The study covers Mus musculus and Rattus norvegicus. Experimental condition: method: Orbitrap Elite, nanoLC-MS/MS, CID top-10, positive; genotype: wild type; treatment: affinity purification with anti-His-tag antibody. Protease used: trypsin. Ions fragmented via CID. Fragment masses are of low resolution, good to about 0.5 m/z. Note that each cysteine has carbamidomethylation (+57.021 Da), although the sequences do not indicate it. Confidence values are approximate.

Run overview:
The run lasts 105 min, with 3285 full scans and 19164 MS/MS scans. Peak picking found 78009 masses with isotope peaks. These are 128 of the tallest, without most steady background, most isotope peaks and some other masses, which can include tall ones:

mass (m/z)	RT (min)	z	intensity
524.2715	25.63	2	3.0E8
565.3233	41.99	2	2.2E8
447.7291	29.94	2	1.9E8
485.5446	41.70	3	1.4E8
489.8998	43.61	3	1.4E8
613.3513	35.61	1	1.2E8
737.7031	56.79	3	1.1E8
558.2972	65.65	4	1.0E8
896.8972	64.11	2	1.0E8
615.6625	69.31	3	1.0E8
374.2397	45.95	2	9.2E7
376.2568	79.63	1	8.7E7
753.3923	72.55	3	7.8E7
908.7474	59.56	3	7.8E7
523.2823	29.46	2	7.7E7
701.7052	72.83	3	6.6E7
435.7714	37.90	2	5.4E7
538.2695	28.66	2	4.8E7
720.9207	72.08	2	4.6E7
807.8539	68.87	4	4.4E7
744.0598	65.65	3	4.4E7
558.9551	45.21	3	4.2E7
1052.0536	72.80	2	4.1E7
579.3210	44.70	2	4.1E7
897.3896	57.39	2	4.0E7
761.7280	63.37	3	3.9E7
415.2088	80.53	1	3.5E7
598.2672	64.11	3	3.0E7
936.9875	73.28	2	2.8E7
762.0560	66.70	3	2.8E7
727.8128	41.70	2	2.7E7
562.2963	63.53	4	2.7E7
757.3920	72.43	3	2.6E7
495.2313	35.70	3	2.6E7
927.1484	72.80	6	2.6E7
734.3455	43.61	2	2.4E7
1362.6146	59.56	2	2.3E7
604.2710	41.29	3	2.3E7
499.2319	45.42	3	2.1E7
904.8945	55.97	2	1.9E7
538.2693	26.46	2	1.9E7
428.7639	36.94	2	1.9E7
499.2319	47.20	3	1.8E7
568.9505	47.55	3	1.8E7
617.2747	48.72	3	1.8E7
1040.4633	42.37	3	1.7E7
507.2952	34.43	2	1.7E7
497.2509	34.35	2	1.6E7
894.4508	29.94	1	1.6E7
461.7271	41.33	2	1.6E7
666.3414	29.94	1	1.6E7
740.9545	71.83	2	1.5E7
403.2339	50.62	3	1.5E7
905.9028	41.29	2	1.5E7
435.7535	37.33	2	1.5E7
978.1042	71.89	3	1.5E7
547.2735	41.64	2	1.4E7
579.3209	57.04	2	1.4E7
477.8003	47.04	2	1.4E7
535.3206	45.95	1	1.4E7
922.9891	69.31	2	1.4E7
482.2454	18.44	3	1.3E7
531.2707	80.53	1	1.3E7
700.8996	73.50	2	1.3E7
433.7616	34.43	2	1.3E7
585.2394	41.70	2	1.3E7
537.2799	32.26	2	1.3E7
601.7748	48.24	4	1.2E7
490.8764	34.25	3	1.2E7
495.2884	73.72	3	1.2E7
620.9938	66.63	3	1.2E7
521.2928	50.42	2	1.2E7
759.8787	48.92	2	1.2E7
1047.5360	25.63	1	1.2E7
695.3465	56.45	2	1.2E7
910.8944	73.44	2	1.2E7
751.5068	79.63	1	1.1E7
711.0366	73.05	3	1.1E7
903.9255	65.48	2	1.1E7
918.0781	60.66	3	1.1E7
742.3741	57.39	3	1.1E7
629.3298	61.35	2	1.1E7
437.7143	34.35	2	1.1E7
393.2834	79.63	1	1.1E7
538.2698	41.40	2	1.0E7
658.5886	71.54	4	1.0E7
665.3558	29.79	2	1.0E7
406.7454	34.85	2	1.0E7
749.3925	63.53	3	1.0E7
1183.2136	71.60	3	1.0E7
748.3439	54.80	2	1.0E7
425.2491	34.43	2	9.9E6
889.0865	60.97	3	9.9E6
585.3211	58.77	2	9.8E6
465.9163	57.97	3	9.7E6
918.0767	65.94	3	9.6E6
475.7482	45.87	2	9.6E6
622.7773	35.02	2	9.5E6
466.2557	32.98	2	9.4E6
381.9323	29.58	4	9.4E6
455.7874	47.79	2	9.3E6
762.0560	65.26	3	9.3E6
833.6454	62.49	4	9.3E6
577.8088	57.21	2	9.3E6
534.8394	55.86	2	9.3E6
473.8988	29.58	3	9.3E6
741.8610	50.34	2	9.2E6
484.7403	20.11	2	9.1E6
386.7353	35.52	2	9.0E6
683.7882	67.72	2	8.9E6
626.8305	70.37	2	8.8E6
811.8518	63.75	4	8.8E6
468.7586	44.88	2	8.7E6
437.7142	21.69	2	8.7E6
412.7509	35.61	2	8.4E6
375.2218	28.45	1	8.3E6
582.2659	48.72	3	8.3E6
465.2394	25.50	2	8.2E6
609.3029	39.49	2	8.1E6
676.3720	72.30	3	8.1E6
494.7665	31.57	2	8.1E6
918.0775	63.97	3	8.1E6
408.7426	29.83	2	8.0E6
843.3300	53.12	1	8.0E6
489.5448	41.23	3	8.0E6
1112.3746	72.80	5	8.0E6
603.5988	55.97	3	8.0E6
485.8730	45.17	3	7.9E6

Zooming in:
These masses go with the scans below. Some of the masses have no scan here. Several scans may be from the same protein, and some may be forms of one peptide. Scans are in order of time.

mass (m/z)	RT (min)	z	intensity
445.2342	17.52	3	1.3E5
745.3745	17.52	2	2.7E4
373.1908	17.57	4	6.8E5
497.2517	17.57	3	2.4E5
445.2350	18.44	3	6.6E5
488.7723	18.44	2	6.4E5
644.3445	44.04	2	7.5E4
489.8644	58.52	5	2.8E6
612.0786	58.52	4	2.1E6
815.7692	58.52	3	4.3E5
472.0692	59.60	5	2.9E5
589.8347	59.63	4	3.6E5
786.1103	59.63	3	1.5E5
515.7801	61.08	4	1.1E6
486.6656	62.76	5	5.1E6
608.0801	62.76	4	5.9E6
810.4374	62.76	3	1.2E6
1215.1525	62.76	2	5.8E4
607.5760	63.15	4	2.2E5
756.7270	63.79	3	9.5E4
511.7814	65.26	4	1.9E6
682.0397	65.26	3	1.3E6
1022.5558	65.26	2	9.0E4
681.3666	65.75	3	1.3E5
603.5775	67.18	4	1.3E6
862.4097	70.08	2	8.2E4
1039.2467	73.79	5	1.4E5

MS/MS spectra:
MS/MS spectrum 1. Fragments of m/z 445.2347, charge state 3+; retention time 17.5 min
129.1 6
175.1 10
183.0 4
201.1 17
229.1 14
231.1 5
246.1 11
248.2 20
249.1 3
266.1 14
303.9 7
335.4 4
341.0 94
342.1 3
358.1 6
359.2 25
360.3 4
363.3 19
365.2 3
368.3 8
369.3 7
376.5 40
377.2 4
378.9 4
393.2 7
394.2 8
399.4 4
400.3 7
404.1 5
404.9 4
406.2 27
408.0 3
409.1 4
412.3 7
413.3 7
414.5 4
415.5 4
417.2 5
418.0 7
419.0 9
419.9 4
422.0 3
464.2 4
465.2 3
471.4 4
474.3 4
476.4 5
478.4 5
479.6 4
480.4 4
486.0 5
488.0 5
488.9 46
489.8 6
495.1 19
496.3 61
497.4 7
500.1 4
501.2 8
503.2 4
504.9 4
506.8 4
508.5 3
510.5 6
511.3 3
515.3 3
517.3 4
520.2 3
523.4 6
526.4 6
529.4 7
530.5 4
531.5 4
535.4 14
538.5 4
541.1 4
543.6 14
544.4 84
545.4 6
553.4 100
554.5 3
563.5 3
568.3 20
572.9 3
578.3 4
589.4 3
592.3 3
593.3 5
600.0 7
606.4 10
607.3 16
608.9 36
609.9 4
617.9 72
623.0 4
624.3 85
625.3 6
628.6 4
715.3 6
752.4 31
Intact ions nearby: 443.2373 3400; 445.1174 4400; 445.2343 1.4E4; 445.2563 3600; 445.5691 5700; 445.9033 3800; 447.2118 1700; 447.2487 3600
Call: VEESHKQHLAR
Chance of being right: 99%
Ion assignments: 175.1 -> y1; 201.1 -> a2; 229.1 -> b2; 246.1 -> y2; 358.1 -> b3; 359.2 -> y3; 360.3 -> y3 iso1; 376.5 -> y6^2; 488.9 -> y8^2; 496.3 -> y4; 497.4 -> y4 iso1; 544.4 -> y9-18^2 or b9^2; 553.4 -> y9^2; 607.3 -> y5-17; 617.9 -> y10^2; 624.3 -> y5; 625.3 -> y5 iso1; 752.4 -> y6

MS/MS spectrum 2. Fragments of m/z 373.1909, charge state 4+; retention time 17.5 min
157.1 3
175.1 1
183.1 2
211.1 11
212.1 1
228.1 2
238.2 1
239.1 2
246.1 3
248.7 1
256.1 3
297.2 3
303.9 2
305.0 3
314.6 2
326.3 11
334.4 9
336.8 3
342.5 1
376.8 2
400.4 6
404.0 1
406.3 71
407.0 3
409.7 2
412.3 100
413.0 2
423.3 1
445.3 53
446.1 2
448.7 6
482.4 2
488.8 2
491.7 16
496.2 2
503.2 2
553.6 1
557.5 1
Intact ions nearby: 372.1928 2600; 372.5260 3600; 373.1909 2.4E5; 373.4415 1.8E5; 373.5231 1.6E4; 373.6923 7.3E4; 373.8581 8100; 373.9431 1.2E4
Call: [+27.9949]-QVEESHKQHLAR
Chance of being right: 80%
Ion assignments: 246.1 -> y2; 256.1 -> b2; 326.3 -> y8^3 or b8-18^3; 412.3 -> y10^3; 445.3 -> y7^2 or y11^3

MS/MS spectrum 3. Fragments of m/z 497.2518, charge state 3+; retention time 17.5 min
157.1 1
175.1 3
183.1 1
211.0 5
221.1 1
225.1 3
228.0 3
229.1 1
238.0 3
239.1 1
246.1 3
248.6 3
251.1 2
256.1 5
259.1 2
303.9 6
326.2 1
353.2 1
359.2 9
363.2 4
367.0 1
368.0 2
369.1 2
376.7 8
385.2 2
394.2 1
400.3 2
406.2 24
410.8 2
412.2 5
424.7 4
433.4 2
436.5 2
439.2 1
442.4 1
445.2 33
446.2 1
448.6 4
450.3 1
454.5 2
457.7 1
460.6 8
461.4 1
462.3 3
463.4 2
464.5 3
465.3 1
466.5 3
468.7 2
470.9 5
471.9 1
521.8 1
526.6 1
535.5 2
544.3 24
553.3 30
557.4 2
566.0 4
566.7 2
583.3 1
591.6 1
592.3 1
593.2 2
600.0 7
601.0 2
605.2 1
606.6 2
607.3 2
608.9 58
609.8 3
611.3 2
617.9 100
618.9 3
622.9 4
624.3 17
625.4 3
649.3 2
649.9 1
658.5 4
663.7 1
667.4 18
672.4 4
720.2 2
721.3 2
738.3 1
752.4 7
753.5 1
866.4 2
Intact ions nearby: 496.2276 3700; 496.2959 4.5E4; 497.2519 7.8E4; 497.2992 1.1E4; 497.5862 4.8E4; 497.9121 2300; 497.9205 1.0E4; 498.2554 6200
Against scan 1, the neutral mass is about 156.05 Da heavier. Shared peaks include that scan's y1, y2, y3, y5, y6, y6^2, y9^2 and y10^2.
Call: [+27.9949]-QVEESHKQHLAR
Chance of being right: 85%
Ion assignments: 175.1 -> y1; 246.1 -> y2; 256.1 -> b2; 359.2 -> y3; 376.7 -> y6^2; 406.2 -> y10-18^3; 445.2 -> y7^2; 544.3 -> y9-18^2; 553.3 -> y9^2; 607.3 -> y5-17; 608.9 -> y10-18^2; 617.9 -> y10^2; 622.9 -> b10^2; 624.3 -> y5; 625.4 -> y5 iso1; 667.4 -> y11^2; 752.4 -> y6; 753.5 -> y6 iso1; 866.4 -> b7

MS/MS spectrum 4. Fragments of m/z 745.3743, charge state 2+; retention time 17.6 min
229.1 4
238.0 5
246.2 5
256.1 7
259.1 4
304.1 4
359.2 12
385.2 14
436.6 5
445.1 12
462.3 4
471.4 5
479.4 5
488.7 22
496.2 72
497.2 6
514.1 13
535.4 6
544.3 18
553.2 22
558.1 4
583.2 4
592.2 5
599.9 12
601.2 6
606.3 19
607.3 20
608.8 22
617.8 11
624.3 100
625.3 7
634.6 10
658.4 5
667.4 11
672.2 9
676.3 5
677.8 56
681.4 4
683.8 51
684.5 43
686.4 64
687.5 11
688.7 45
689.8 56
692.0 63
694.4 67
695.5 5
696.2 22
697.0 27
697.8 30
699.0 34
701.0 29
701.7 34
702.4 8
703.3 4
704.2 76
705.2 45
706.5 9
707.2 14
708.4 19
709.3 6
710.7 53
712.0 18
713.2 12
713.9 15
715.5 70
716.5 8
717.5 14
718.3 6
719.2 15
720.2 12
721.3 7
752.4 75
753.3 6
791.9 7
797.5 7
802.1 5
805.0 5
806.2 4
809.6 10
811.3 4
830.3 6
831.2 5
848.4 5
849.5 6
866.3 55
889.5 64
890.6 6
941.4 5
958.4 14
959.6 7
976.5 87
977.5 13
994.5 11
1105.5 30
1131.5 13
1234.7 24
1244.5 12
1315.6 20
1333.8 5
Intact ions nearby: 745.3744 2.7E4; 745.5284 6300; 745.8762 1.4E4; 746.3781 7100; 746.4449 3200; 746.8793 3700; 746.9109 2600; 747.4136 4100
Same neutral mass as scan 3, in a different charge state and at about the same time. Shared peaks include that scan's y2, y3, y5, y6, y7^2, y9^2, y10^2 and y11^2.
Call: [+27.9949]-QVEESHKQHLAR
Chance of being right: 85%
Ion assignments: 229.1 -> y2-17; 238.0 -> b2-18; 246.2 -> y2; 256.1 -> b2; 359.2 -> y3; 385.2 -> b3; 445.1 -> y7^2; 488.7 -> y8^2 or b8-18^2; 496.2 -> y4 or b4-18; 514.1 -> b4; 553.2 -> y9^2; 583.2 -> b5-18; 601.2 -> b5; 606.3 -> y5-18; 607.3 -> y5-17; 608.8 -> y10-18^2; 617.8 -> y10^2; 624.3 -> y5; 625.3 -> y5 iso1; 667.4 -> y11^2; 752.4 -> y6; 753.3 -> y6 iso1; 848.4 -> b7-18; 866.3 -> b7; 889.5 -> y7; 890.6 -> y7 iso1; 976.5 -> y8; 977.5 -> y8 iso1; 994.5 -> b8; 1105.5 -> y9; 1131.5 -> b9; 1234.7 -> y10; 1244.5 -> b10; 1315.6 -> b11; 1333.8 -> y11

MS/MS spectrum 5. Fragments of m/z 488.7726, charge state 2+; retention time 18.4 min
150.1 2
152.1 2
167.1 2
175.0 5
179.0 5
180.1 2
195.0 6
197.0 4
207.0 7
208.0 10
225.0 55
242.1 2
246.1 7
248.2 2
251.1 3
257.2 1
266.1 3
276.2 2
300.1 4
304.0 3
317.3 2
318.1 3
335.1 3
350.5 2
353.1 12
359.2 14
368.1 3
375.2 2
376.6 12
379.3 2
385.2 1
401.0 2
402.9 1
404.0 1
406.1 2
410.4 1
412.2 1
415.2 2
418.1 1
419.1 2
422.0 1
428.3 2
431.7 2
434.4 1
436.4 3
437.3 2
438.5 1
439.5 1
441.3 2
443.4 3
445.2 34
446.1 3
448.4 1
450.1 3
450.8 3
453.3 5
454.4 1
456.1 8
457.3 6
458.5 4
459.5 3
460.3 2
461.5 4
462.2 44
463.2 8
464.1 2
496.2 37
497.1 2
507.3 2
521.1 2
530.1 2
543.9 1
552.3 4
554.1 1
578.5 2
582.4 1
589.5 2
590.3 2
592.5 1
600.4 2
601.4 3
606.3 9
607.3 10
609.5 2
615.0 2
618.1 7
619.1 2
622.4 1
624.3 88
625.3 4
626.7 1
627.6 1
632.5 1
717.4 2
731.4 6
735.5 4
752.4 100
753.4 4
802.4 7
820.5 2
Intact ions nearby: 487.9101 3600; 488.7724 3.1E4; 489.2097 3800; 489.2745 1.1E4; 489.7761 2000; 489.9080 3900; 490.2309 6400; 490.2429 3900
Relative to scan 1, the neutral mass is about 357.15 Da lighter. Recurring here: scan 1's y1, y2, y3, y4, y5, y6 and y6^2.
Call: SHKQHLAR
Chance of being right: 99%
Ion assignments: 175.0 -> y1; 197.0 -> a2; 207.0 -> b2-18; 225.0 -> b2; 246.1 -> y2; 335.1 -> b3-18; 353.1 -> b3; 359.2 -> y3; 376.6 -> y6^2; 445.2 -> y7^2; 496.2 -> y4; 497.1 -> y4 iso1; 590.3 -> a5; 606.3 -> y5-18; 607.3 -> y5-17; 624.3 -> y5; 625.3 -> y5 iso1; 731.4 -> b6; 735.5 -> y6-17; 752.4 -> y6; 753.4 -> y6 iso1; 802.4 -> b7

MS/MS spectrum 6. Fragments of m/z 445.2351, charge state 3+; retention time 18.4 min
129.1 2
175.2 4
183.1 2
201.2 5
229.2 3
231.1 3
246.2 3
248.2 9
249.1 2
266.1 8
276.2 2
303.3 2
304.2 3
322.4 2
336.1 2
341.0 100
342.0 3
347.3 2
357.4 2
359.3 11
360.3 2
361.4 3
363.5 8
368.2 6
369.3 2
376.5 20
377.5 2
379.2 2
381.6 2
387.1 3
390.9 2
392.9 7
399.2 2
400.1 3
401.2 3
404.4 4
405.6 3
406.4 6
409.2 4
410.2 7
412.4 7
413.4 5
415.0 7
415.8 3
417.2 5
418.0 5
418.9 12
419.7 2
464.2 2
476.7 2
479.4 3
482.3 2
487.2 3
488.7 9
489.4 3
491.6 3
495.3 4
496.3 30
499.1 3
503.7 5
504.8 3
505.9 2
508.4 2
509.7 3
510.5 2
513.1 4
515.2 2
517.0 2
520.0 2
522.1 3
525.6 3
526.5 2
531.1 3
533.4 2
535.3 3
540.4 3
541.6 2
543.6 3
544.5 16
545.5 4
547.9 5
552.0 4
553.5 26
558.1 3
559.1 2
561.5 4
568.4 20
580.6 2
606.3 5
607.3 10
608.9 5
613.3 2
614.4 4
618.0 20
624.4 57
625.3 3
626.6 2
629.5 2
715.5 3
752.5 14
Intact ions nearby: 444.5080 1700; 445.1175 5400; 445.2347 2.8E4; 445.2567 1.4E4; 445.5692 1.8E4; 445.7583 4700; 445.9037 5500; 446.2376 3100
Same precursor as scan 1. The peaks in common include scan 1's y2, y3, y4, y5, y6, y6^2, y9^2 and y10^2.
Call: VEESHKQHLAR
Chance of being right: 99%
Ion assignments: 175.2 -> y1; 246.2 -> y2; 359.3 -> y3; 360.3 -> y3 iso1; 376.5 -> y6^2; 488.7 -> b8^2 or y8^2; 496.3 -> y4; 553.5 -> y9^2; 607.3 -> y5-17; 618.0 -> y10^2; 624.4 -> y5; 625.3 -> y5 iso1; 752.5 -> y6

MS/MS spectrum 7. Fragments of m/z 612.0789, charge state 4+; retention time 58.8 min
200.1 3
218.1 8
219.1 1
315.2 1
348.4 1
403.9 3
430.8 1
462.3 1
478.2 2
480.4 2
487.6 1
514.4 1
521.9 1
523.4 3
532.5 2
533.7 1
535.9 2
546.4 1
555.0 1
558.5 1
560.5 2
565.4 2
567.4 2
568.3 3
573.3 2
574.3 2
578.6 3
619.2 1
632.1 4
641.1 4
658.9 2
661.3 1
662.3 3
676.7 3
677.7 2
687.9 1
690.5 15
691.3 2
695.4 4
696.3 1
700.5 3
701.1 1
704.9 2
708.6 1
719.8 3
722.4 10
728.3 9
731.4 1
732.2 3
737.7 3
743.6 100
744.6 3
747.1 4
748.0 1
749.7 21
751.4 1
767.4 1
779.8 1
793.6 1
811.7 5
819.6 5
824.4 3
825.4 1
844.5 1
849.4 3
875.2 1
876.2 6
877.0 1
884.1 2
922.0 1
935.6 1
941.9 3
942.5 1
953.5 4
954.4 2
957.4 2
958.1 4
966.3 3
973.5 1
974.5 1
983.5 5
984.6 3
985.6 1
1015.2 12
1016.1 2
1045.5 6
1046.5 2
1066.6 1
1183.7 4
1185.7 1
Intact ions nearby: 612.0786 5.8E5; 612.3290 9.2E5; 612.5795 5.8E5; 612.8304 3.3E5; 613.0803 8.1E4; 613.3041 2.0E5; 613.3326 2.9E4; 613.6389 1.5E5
Call: AKM[+15.9949]DELRPLIPVLEEYKADAK
Chance of being right: 99%
Ion assignments: 218.1 -> y2; 532.5 -> y5; 641.1 -> b11^2; 690.5 -> b12^2; 695.4 -> y6; 696.3 -> y6 iso1; 743.6 -> b19^3; 747.1 -> b13^2; 749.7 -> y19^3; 811.7 -> b14^2; 824.4 -> y7; 825.4 -> y7 iso1; 876.2 -> b15^2; 953.5 -> y8; 954.4 -> y8 iso1; 1183.7 -> b10

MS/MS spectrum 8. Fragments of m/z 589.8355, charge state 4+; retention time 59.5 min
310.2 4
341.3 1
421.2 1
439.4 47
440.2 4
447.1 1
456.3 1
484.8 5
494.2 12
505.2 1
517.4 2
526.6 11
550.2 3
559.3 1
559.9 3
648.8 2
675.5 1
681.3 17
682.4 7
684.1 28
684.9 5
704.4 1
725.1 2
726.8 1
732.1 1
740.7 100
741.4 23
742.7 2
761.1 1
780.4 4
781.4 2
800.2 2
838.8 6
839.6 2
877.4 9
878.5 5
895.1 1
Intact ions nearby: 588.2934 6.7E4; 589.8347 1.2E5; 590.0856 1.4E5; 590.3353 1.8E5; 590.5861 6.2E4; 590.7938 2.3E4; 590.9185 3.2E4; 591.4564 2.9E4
Call: AIKAKMDELRPLIPVLEEYK
Chance of being right: 99%
Ion assignments: 310.2 -> y2; 439.4 -> y7^2 or y3; 494.2 -> b13^3; 526.6 -> b14^3; 550.2 -> y4-18; 681.3 -> y5; 682.4 -> y5 iso1; 684.1 -> b12^2; 740.7 -> b13^2; 741.4 -> b7-17; 780.4 -> y6; 781.4 -> y6 iso1; 877.4 -> y7; 878.5 -> y7 iso1

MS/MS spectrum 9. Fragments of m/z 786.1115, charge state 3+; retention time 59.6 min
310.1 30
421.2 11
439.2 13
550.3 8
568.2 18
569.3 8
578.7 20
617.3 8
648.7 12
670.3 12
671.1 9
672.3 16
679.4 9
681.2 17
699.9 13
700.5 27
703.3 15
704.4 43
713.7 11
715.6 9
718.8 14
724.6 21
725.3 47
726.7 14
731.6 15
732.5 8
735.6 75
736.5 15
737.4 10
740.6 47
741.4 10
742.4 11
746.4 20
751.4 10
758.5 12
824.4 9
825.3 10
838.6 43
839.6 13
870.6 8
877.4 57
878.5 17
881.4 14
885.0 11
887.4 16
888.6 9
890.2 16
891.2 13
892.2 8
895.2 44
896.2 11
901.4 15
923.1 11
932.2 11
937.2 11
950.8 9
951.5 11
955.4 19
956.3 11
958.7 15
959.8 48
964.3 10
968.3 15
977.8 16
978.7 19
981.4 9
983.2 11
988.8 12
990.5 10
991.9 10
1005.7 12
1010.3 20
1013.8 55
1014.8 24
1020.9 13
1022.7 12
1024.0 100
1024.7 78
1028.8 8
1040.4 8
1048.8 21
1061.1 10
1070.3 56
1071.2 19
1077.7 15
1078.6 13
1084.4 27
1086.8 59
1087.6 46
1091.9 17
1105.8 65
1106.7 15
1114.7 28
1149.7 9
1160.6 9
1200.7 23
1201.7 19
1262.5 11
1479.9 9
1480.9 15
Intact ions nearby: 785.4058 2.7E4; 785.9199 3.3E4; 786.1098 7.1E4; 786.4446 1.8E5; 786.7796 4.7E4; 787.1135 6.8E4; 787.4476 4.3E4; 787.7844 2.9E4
The same neutral mass as scan 8, in a different charge state and at about the same time. Recurring here: that scan's b13^2, y2, y5 and y7.
Call: AIKAKMDELRPLIPVLEEYK
Chance of being right: 99%
Ion assignments: 310.1 -> y2; 421.2 -> y3-18; 439.2 -> y3; 550.3 -> y4-18; 568.2 -> y4; 569.3 -> y4 iso1; 681.2 -> y5; 735.6 -> y12^2; 740.6 -> b13^2; 758.5 -> b7; 838.6 -> b15^2; 870.6 -> b8-17; 877.4 -> y7; 878.5 -> y7 iso1; 887.4 -> b8; 888.6 -> b8 iso1; 895.2 -> b16^2; 923.1 -> y15^2; 959.8 -> b17^2; 990.5 -> y8; 1022.7 -> y17^2; 1024.0 -> b18^2; 1086.8 -> y18^2; 1105.8 -> b19^2; 1200.7 -> y10; 1201.7 -> y10 iso1; 1479.9 -> b13

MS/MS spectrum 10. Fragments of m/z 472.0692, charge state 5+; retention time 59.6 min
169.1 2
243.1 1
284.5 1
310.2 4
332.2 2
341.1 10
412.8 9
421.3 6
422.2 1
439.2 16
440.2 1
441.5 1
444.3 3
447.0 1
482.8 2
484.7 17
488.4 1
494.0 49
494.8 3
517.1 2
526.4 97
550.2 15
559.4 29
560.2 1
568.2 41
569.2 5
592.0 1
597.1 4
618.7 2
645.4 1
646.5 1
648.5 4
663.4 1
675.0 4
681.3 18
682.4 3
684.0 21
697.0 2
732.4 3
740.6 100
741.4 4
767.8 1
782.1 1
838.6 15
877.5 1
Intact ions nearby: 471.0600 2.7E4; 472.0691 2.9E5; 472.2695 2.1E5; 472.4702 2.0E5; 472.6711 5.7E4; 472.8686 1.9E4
The same neutral mass as scan 9, at another charge and at about the same time. Shared peaks include that scan's b13^2, b15^2, y2, y3, y4 and y5.
Call: AIKAKMDELRPLIPVLEEYK
Chance of being right: 90%
Ion assignments: 310.2 -> y2; 341.1 -> y5^2; 421.3 -> y3-18; 422.2 -> y3-18 iso1; 439.2 -> y3; 440.2 -> y3 iso1; 444.3 -> b8^2; 494.0 -> b13^3; 526.4 -> b14^3; 550.2 -> y4-18; 559.4 -> b15^3; 568.2 -> y4; 569.2 -> y4 iso1; 675.0 -> b12-18^2; 681.3 -> y5; 682.4 -> y5 iso1; 684.0 -> b12^2; 740.6 -> b13^2; 838.6 -> b15^2

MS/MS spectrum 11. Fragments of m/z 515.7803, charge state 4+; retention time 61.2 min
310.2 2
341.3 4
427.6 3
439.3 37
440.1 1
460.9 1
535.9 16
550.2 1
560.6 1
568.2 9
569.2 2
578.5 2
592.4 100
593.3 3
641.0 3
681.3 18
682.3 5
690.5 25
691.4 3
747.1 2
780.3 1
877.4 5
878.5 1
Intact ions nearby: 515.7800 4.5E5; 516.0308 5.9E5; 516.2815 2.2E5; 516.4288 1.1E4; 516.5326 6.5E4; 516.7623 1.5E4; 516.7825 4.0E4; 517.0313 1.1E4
Against scan 7, this peptide measures about 385.19 Da lighter. Recurring here: scan 7's b11^2 and b12^2. Shifted by that mass: scan 7's y6 to 310.2 (y2 here), y8 to 568.2 (y4 here).
Call: AKM[+15.9949]DELRPLIPVLEEYK
Chance of being right: 90%
Ion assignments: 310.2 -> y2; 341.3 -> y5^2; 427.6 -> b11^3; 439.3 -> y3 or y7^2; 535.9 -> b9^2; 568.2 -> y4; 569.2 -> y4 iso1; 592.4 -> b10^2; 641.0 -> b11^2; 681.3 -> y5; 682.3 -> y5 iso1; 690.5 -> b12^2; 780.3 -> y6; 877.4 -> y7; 878.5 -> y7 iso1

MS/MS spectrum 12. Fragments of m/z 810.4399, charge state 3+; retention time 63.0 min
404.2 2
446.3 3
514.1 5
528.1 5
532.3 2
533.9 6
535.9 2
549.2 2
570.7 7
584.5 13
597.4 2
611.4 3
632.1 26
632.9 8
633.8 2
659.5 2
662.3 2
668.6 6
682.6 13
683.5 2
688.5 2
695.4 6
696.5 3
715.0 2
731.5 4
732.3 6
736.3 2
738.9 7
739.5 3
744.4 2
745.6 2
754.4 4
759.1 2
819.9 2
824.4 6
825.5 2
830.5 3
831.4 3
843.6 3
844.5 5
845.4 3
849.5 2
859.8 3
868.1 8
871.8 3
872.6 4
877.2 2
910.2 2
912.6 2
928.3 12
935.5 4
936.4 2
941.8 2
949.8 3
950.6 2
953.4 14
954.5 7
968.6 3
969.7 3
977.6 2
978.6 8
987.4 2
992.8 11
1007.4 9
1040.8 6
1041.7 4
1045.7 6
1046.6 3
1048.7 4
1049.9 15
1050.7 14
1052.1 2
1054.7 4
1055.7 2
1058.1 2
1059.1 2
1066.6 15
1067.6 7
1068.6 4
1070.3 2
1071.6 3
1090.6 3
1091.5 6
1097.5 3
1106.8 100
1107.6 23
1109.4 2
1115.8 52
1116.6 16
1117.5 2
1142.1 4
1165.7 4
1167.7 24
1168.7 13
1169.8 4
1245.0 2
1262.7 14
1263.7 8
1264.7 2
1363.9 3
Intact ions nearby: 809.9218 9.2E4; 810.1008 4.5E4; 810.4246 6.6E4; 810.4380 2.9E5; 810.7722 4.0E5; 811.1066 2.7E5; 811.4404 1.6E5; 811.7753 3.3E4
Compared with scan 7, this peptide measures about 15.99 Da lighter. Shared peaks include that scan's y5, y6, y7 and y8. Shifted by that mass, divided by the ion's charge: scan 7's b10 to 1167.7, b12^2 to 682.6, b15^2 to 868.1.
Call: AKMDELRPLIPVLEEYKADAK
Chance of being right: 99%
Ion assignments: 404.2 -> y4; 446.3 -> b4; 532.3 -> y5; 584.5 -> b10^2; 632.1 -> y11^2; 682.6 -> b12^2; 695.4 -> y6; 696.5 -> y6 iso1; 824.4 -> y7; 825.5 -> y7 iso1; 844.5 -> b7; 845.4 -> b7 iso1; 868.1 -> b15^2; 928.3 -> y16^2; 935.5 -> y8-18; 953.4 -> y8; 954.5 -> y8 iso1; 992.8 -> y17^2; 1049.9 -> y18^2; 1054.7 -> b9; 1055.7 -> b9 iso1; 1066.6 -> y9; 1067.6 -> y9 iso1; 1106.8 -> b19^2; 1115.8 -> y19^2; 1165.7 -> y10; 1167.7 -> b10; 1168.7 -> b10 iso1; 1262.7 -> y11; 1263.7 -> y11 iso1; 1363.9 -> b12

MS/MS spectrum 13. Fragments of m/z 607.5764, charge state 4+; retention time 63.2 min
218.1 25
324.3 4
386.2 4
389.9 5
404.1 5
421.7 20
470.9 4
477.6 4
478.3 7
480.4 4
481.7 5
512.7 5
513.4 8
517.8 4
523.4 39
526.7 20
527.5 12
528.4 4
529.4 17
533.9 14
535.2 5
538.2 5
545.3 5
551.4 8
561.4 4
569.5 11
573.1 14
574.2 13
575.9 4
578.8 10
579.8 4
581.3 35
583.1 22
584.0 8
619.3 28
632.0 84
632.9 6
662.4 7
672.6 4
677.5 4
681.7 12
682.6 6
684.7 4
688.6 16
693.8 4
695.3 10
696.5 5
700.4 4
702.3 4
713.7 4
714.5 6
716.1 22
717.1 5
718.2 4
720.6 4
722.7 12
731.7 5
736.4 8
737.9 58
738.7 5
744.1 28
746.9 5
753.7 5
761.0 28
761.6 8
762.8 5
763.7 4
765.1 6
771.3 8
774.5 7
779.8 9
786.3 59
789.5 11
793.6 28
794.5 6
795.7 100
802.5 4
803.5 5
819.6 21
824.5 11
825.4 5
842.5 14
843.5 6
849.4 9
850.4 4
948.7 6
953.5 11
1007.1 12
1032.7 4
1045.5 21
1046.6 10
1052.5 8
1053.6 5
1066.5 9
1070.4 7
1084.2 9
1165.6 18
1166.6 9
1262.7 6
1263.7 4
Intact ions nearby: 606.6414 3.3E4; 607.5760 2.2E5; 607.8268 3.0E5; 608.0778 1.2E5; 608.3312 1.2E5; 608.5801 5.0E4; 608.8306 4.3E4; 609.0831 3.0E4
Relative to scan 7, this peptide measures about 18.01 Da lighter. Recurring here: that scan's y2, y6, y7 and y8. Shifted by that mass, divided by the ion's charge: scan 7's b12^2 to 681.7, b13^2 to 737.9, b14^2 to 802.5.
Call: AKM[+15.9949]D[-18.0106]ELRPLIPVLEEYKADAK
Chance of being right: 65%
Runners-up: AKM[+15.9949]DE[-18.0106]LRPLIPVLEEYKADAK (20%)
Too few site-determining ions to place the modification firmly.
Ion assignments for the leading candidate: 218.1 -> y2; 386.2 -> y4-18; 404.1 -> y4; 523.4 -> y14-18^3; 526.7 -> b9^2; 529.4 -> y14^3 or b14-18^3; 533.9 -> y9^2; 573.1 -> b5; 581.3 -> y15^3; 583.1 -> y10^2 or b10^2; 619.3 -> y16^3; 632.0 -> y11^2 or b11^2; 681.7 -> b12^2; 688.6 -> y12^2; 695.3 -> y6; 696.5 -> y6 iso1; 737.9 -> b13^2; 786.3 -> y20^3; 793.6 -> y14^2 or b14-18^2; 802.5 -> b14^2; 824.5 -> y7; 842.5 -> b7; 843.5 -> b7 iso1; 953.5 -> y8; 1052.5 -> b9; 1053.6 -> b9 iso1; 1066.5 -> y9; 1165.6 -> y10 or b10

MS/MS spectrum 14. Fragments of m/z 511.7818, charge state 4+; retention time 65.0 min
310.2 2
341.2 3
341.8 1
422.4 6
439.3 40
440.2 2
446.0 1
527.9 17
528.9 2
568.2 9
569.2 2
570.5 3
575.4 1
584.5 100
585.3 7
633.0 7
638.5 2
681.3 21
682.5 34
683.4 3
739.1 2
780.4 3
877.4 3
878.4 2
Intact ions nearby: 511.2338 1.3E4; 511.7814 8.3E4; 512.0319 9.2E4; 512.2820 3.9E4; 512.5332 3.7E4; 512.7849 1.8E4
Compared with scan 11, the neutral mass is about 15.99 Da lighter. Shared peaks include that scan's y2, y4, y5, y5^2, y6 and y7. Shifted by that mass, divided by the ion's charge: scan 11's b9^2 to 527.9, b10^2 to 584.5, b11^2 to 633.0, b12^2 to 682.5.
Call: AKMDELRPLIPVLEEYK
Chance of being right: 99%
Ion assignments: 310.2 -> y2; 341.2 -> y5^2; 439.3 -> y3 or y7^2; 527.9 -> b9^2; 568.2 -> y4; 569.2 -> y4 iso1; 584.5 -> b10^2; 633.0 -> b11^2; 681.3 -> y5; 682.5 -> b12^2; 739.1 -> b13^2; 780.4 -> y6; 877.4 -> y7; 878.4 -> y7 iso1

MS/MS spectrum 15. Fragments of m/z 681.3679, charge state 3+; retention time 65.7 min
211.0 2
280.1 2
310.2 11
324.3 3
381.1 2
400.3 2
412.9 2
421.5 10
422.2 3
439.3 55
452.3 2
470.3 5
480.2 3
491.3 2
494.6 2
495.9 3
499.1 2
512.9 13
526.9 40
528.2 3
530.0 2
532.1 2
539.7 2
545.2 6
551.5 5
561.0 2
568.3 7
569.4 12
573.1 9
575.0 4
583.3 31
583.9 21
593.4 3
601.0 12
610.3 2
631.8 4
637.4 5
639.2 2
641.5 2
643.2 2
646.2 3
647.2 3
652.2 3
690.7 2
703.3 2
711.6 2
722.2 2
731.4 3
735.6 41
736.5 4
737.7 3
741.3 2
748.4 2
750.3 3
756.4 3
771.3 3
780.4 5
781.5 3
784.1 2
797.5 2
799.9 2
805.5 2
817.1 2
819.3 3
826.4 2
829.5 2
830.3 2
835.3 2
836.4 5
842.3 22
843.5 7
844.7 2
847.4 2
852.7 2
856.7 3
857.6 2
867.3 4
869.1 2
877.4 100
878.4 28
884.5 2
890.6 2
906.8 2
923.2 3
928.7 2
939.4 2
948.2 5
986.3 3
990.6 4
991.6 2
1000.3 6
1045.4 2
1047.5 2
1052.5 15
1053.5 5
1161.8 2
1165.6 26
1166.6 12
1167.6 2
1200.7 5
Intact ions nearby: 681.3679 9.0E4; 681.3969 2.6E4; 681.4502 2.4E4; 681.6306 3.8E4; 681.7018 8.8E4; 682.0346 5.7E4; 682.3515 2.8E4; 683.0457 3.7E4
Relative to scan 11, the neutral mass is about 18.01 Da lighter. The peaks in common include that scan's y2, y4, y6 and y7. Moved by the same mass, divided by the ion's charge: scan 11's b9^2 to 526.9, b10^2 to 583.3, b11^2 to 631.8.
Call: AKM[+15.9949]D[-18.0106]ELRPLIPVLEEYK
Chance of being right: 75%
Ion assignments: 310.2 -> y2; 421.5 -> b11^3 or b7^2; 439.3 -> y7^2 or y3; 470.3 -> b8^2; 495.9 -> y8^2; 526.9 -> b9^2; 545.2 -> a5; 568.3 -> y4; 573.1 -> b5; 583.3 -> b10^2; 601.0 -> y10^2; 631.8 -> b11^2; 735.6 -> y12^2; 780.4 -> y6; 781.5 -> y6 iso1; 842.3 -> b7; 843.5 -> b7 iso1; 877.4 -> y7; 878.4 -> y7 iso1; 990.6 -> y8; 991.6 -> y8 iso1; 1052.5 -> b9; 1053.5 -> b9 iso1; 1165.6 -> b10; 1166.6 -> b10 iso1; 1200.7 -> y10

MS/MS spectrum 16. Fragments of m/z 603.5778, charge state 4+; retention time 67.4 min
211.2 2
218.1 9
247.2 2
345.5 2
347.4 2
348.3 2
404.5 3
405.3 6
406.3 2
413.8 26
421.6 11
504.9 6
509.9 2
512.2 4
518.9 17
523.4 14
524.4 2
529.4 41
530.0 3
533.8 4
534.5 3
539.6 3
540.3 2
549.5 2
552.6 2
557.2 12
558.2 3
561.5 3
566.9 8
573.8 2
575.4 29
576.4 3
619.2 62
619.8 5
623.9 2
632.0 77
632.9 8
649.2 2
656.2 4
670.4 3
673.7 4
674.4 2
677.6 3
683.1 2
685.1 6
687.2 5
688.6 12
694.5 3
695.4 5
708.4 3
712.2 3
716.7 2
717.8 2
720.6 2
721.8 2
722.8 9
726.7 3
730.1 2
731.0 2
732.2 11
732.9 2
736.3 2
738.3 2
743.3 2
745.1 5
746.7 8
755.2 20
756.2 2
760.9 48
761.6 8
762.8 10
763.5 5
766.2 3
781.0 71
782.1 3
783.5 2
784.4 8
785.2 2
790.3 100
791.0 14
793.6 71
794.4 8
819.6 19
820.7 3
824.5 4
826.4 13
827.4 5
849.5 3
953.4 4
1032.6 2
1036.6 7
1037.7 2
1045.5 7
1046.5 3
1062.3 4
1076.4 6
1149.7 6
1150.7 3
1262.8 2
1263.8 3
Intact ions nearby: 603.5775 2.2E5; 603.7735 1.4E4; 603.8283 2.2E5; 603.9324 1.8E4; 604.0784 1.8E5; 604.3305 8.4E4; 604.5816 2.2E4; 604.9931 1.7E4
Relative to scan 12, the neutral mass is about 18.02 Da lighter. Shared peaks include that scan's y6, y7, y8 and y11^2. Shifted by that mass, divided by the ion's charge: that scan's b7 to 826.4, b9 to 1036.6, b10 to 1149.7, b10^2 to 575.4.
Call: AKMD[-18.0106]ELRPLIPVLEEYKADAK
Chance of being right: 65%
Runners-up: AKMDE[-18.0106]LRPLIPVLEEYKADAK (20%)
Too few site-determining ions to place the modification firmly.
Ion assignments for the leading candidate: 218.1 -> y2; 413.8 -> b7^2; 421.6 -> y11^3; 518.9 -> b9^2; 529.4 -> y14^3; 557.2 -> b5; 558.2 -> b5 iso1; 575.4 -> b10^2; 619.2 -> y16^3; 632.0 -> y11^2; 670.4 -> b6; 688.6 -> y12^2; 695.4 -> y6; 732.2 -> b19^3 or y19-18^3; 745.1 -> y13^2; 781.0 -> y20^3; 793.6 -> y14^2; 824.5 -> y7; 826.4 -> b7; 827.4 -> b7 iso1; 953.4 -> y8; 1036.6 -> b9; 1037.7 -> b9 iso1; 1149.7 -> b10; 1150.7 -> b10 iso1

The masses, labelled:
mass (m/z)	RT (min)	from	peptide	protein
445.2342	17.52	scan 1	VEESHKQHLAR	Olfm1
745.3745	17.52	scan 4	[+27.9949]-QVEESHKQHLAR	Olfm1
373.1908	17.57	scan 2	[+27.9949]-QVEESHKQHLAR (uncertain)	Olfm1, if the peptide is right
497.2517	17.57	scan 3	[+27.9949]-QVEESHKQHLAR	Olfm1
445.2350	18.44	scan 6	VEESHKQHLAR	Olfm1
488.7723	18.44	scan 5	SHKQHLAR	Olfm1
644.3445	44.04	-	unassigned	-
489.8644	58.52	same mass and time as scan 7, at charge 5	AKM[+15.9949]DELRPLIPVLEEYKADAK	Olfm1
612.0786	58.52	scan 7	AKM[+15.9949]DELRPLIPVLEEYKADAK	Olfm1
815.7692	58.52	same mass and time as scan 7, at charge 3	AKM[+15.9949]DELRPLIPVLEEYKADAK	Olfm1
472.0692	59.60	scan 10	AIKAKMDELRPLIPVLEEYK	Olfm1
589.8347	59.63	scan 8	AIKAKMDELRPLIPVLEEYK	Olfm1
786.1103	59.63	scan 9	AIKAKMDELRPLIPVLEEYK	Olfm1
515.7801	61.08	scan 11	AKM[+15.9949]DELRPLIPVLEEYK	Olfm1
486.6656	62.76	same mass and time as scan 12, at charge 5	AKMDELRPLIPVLEEYKADAK	Olfm1
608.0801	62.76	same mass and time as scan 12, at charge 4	AKMDELRPLIPVLEEYKADAK	Olfm1
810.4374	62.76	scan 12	AKMDELRPLIPVLEEYKADAK	Olfm1
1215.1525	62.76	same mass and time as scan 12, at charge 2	AKMDELRPLIPVLEEYKADAK	Olfm1
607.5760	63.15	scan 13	AKM[+15.9949]D[-18.0106]ELRPLIPVLEEYKADAK (site uncertain)	Olfm1
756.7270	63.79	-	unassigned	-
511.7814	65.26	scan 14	AKMDELRPLIPVLEEYK	Olfm1
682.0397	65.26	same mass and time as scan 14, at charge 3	AKMDELRPLIPVLEEYK	Olfm1
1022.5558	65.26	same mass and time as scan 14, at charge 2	AKMDELRPLIPVLEEYK	Olfm1
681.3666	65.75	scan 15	AKM[+15.9949]D[-18.0106]ELRPLIPVLEEYK (uncertain)	Olfm1, if the peptide is right
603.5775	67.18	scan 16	AKMD[-18.0106]ELRPLIPVLEEYKADAK (site uncertain)	Olfm1
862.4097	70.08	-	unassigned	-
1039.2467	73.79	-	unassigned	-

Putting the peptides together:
- Scans 1, 3, 4, 5, 6, 7, 8, 9, 10, 11, 12, 13, 14 and 16: 6 peptides of Noelin (Olfm1, O88998). These scans cover residues 138-149 and 153-176 of its 485 residues. Scans 2 and 15 may belong here too.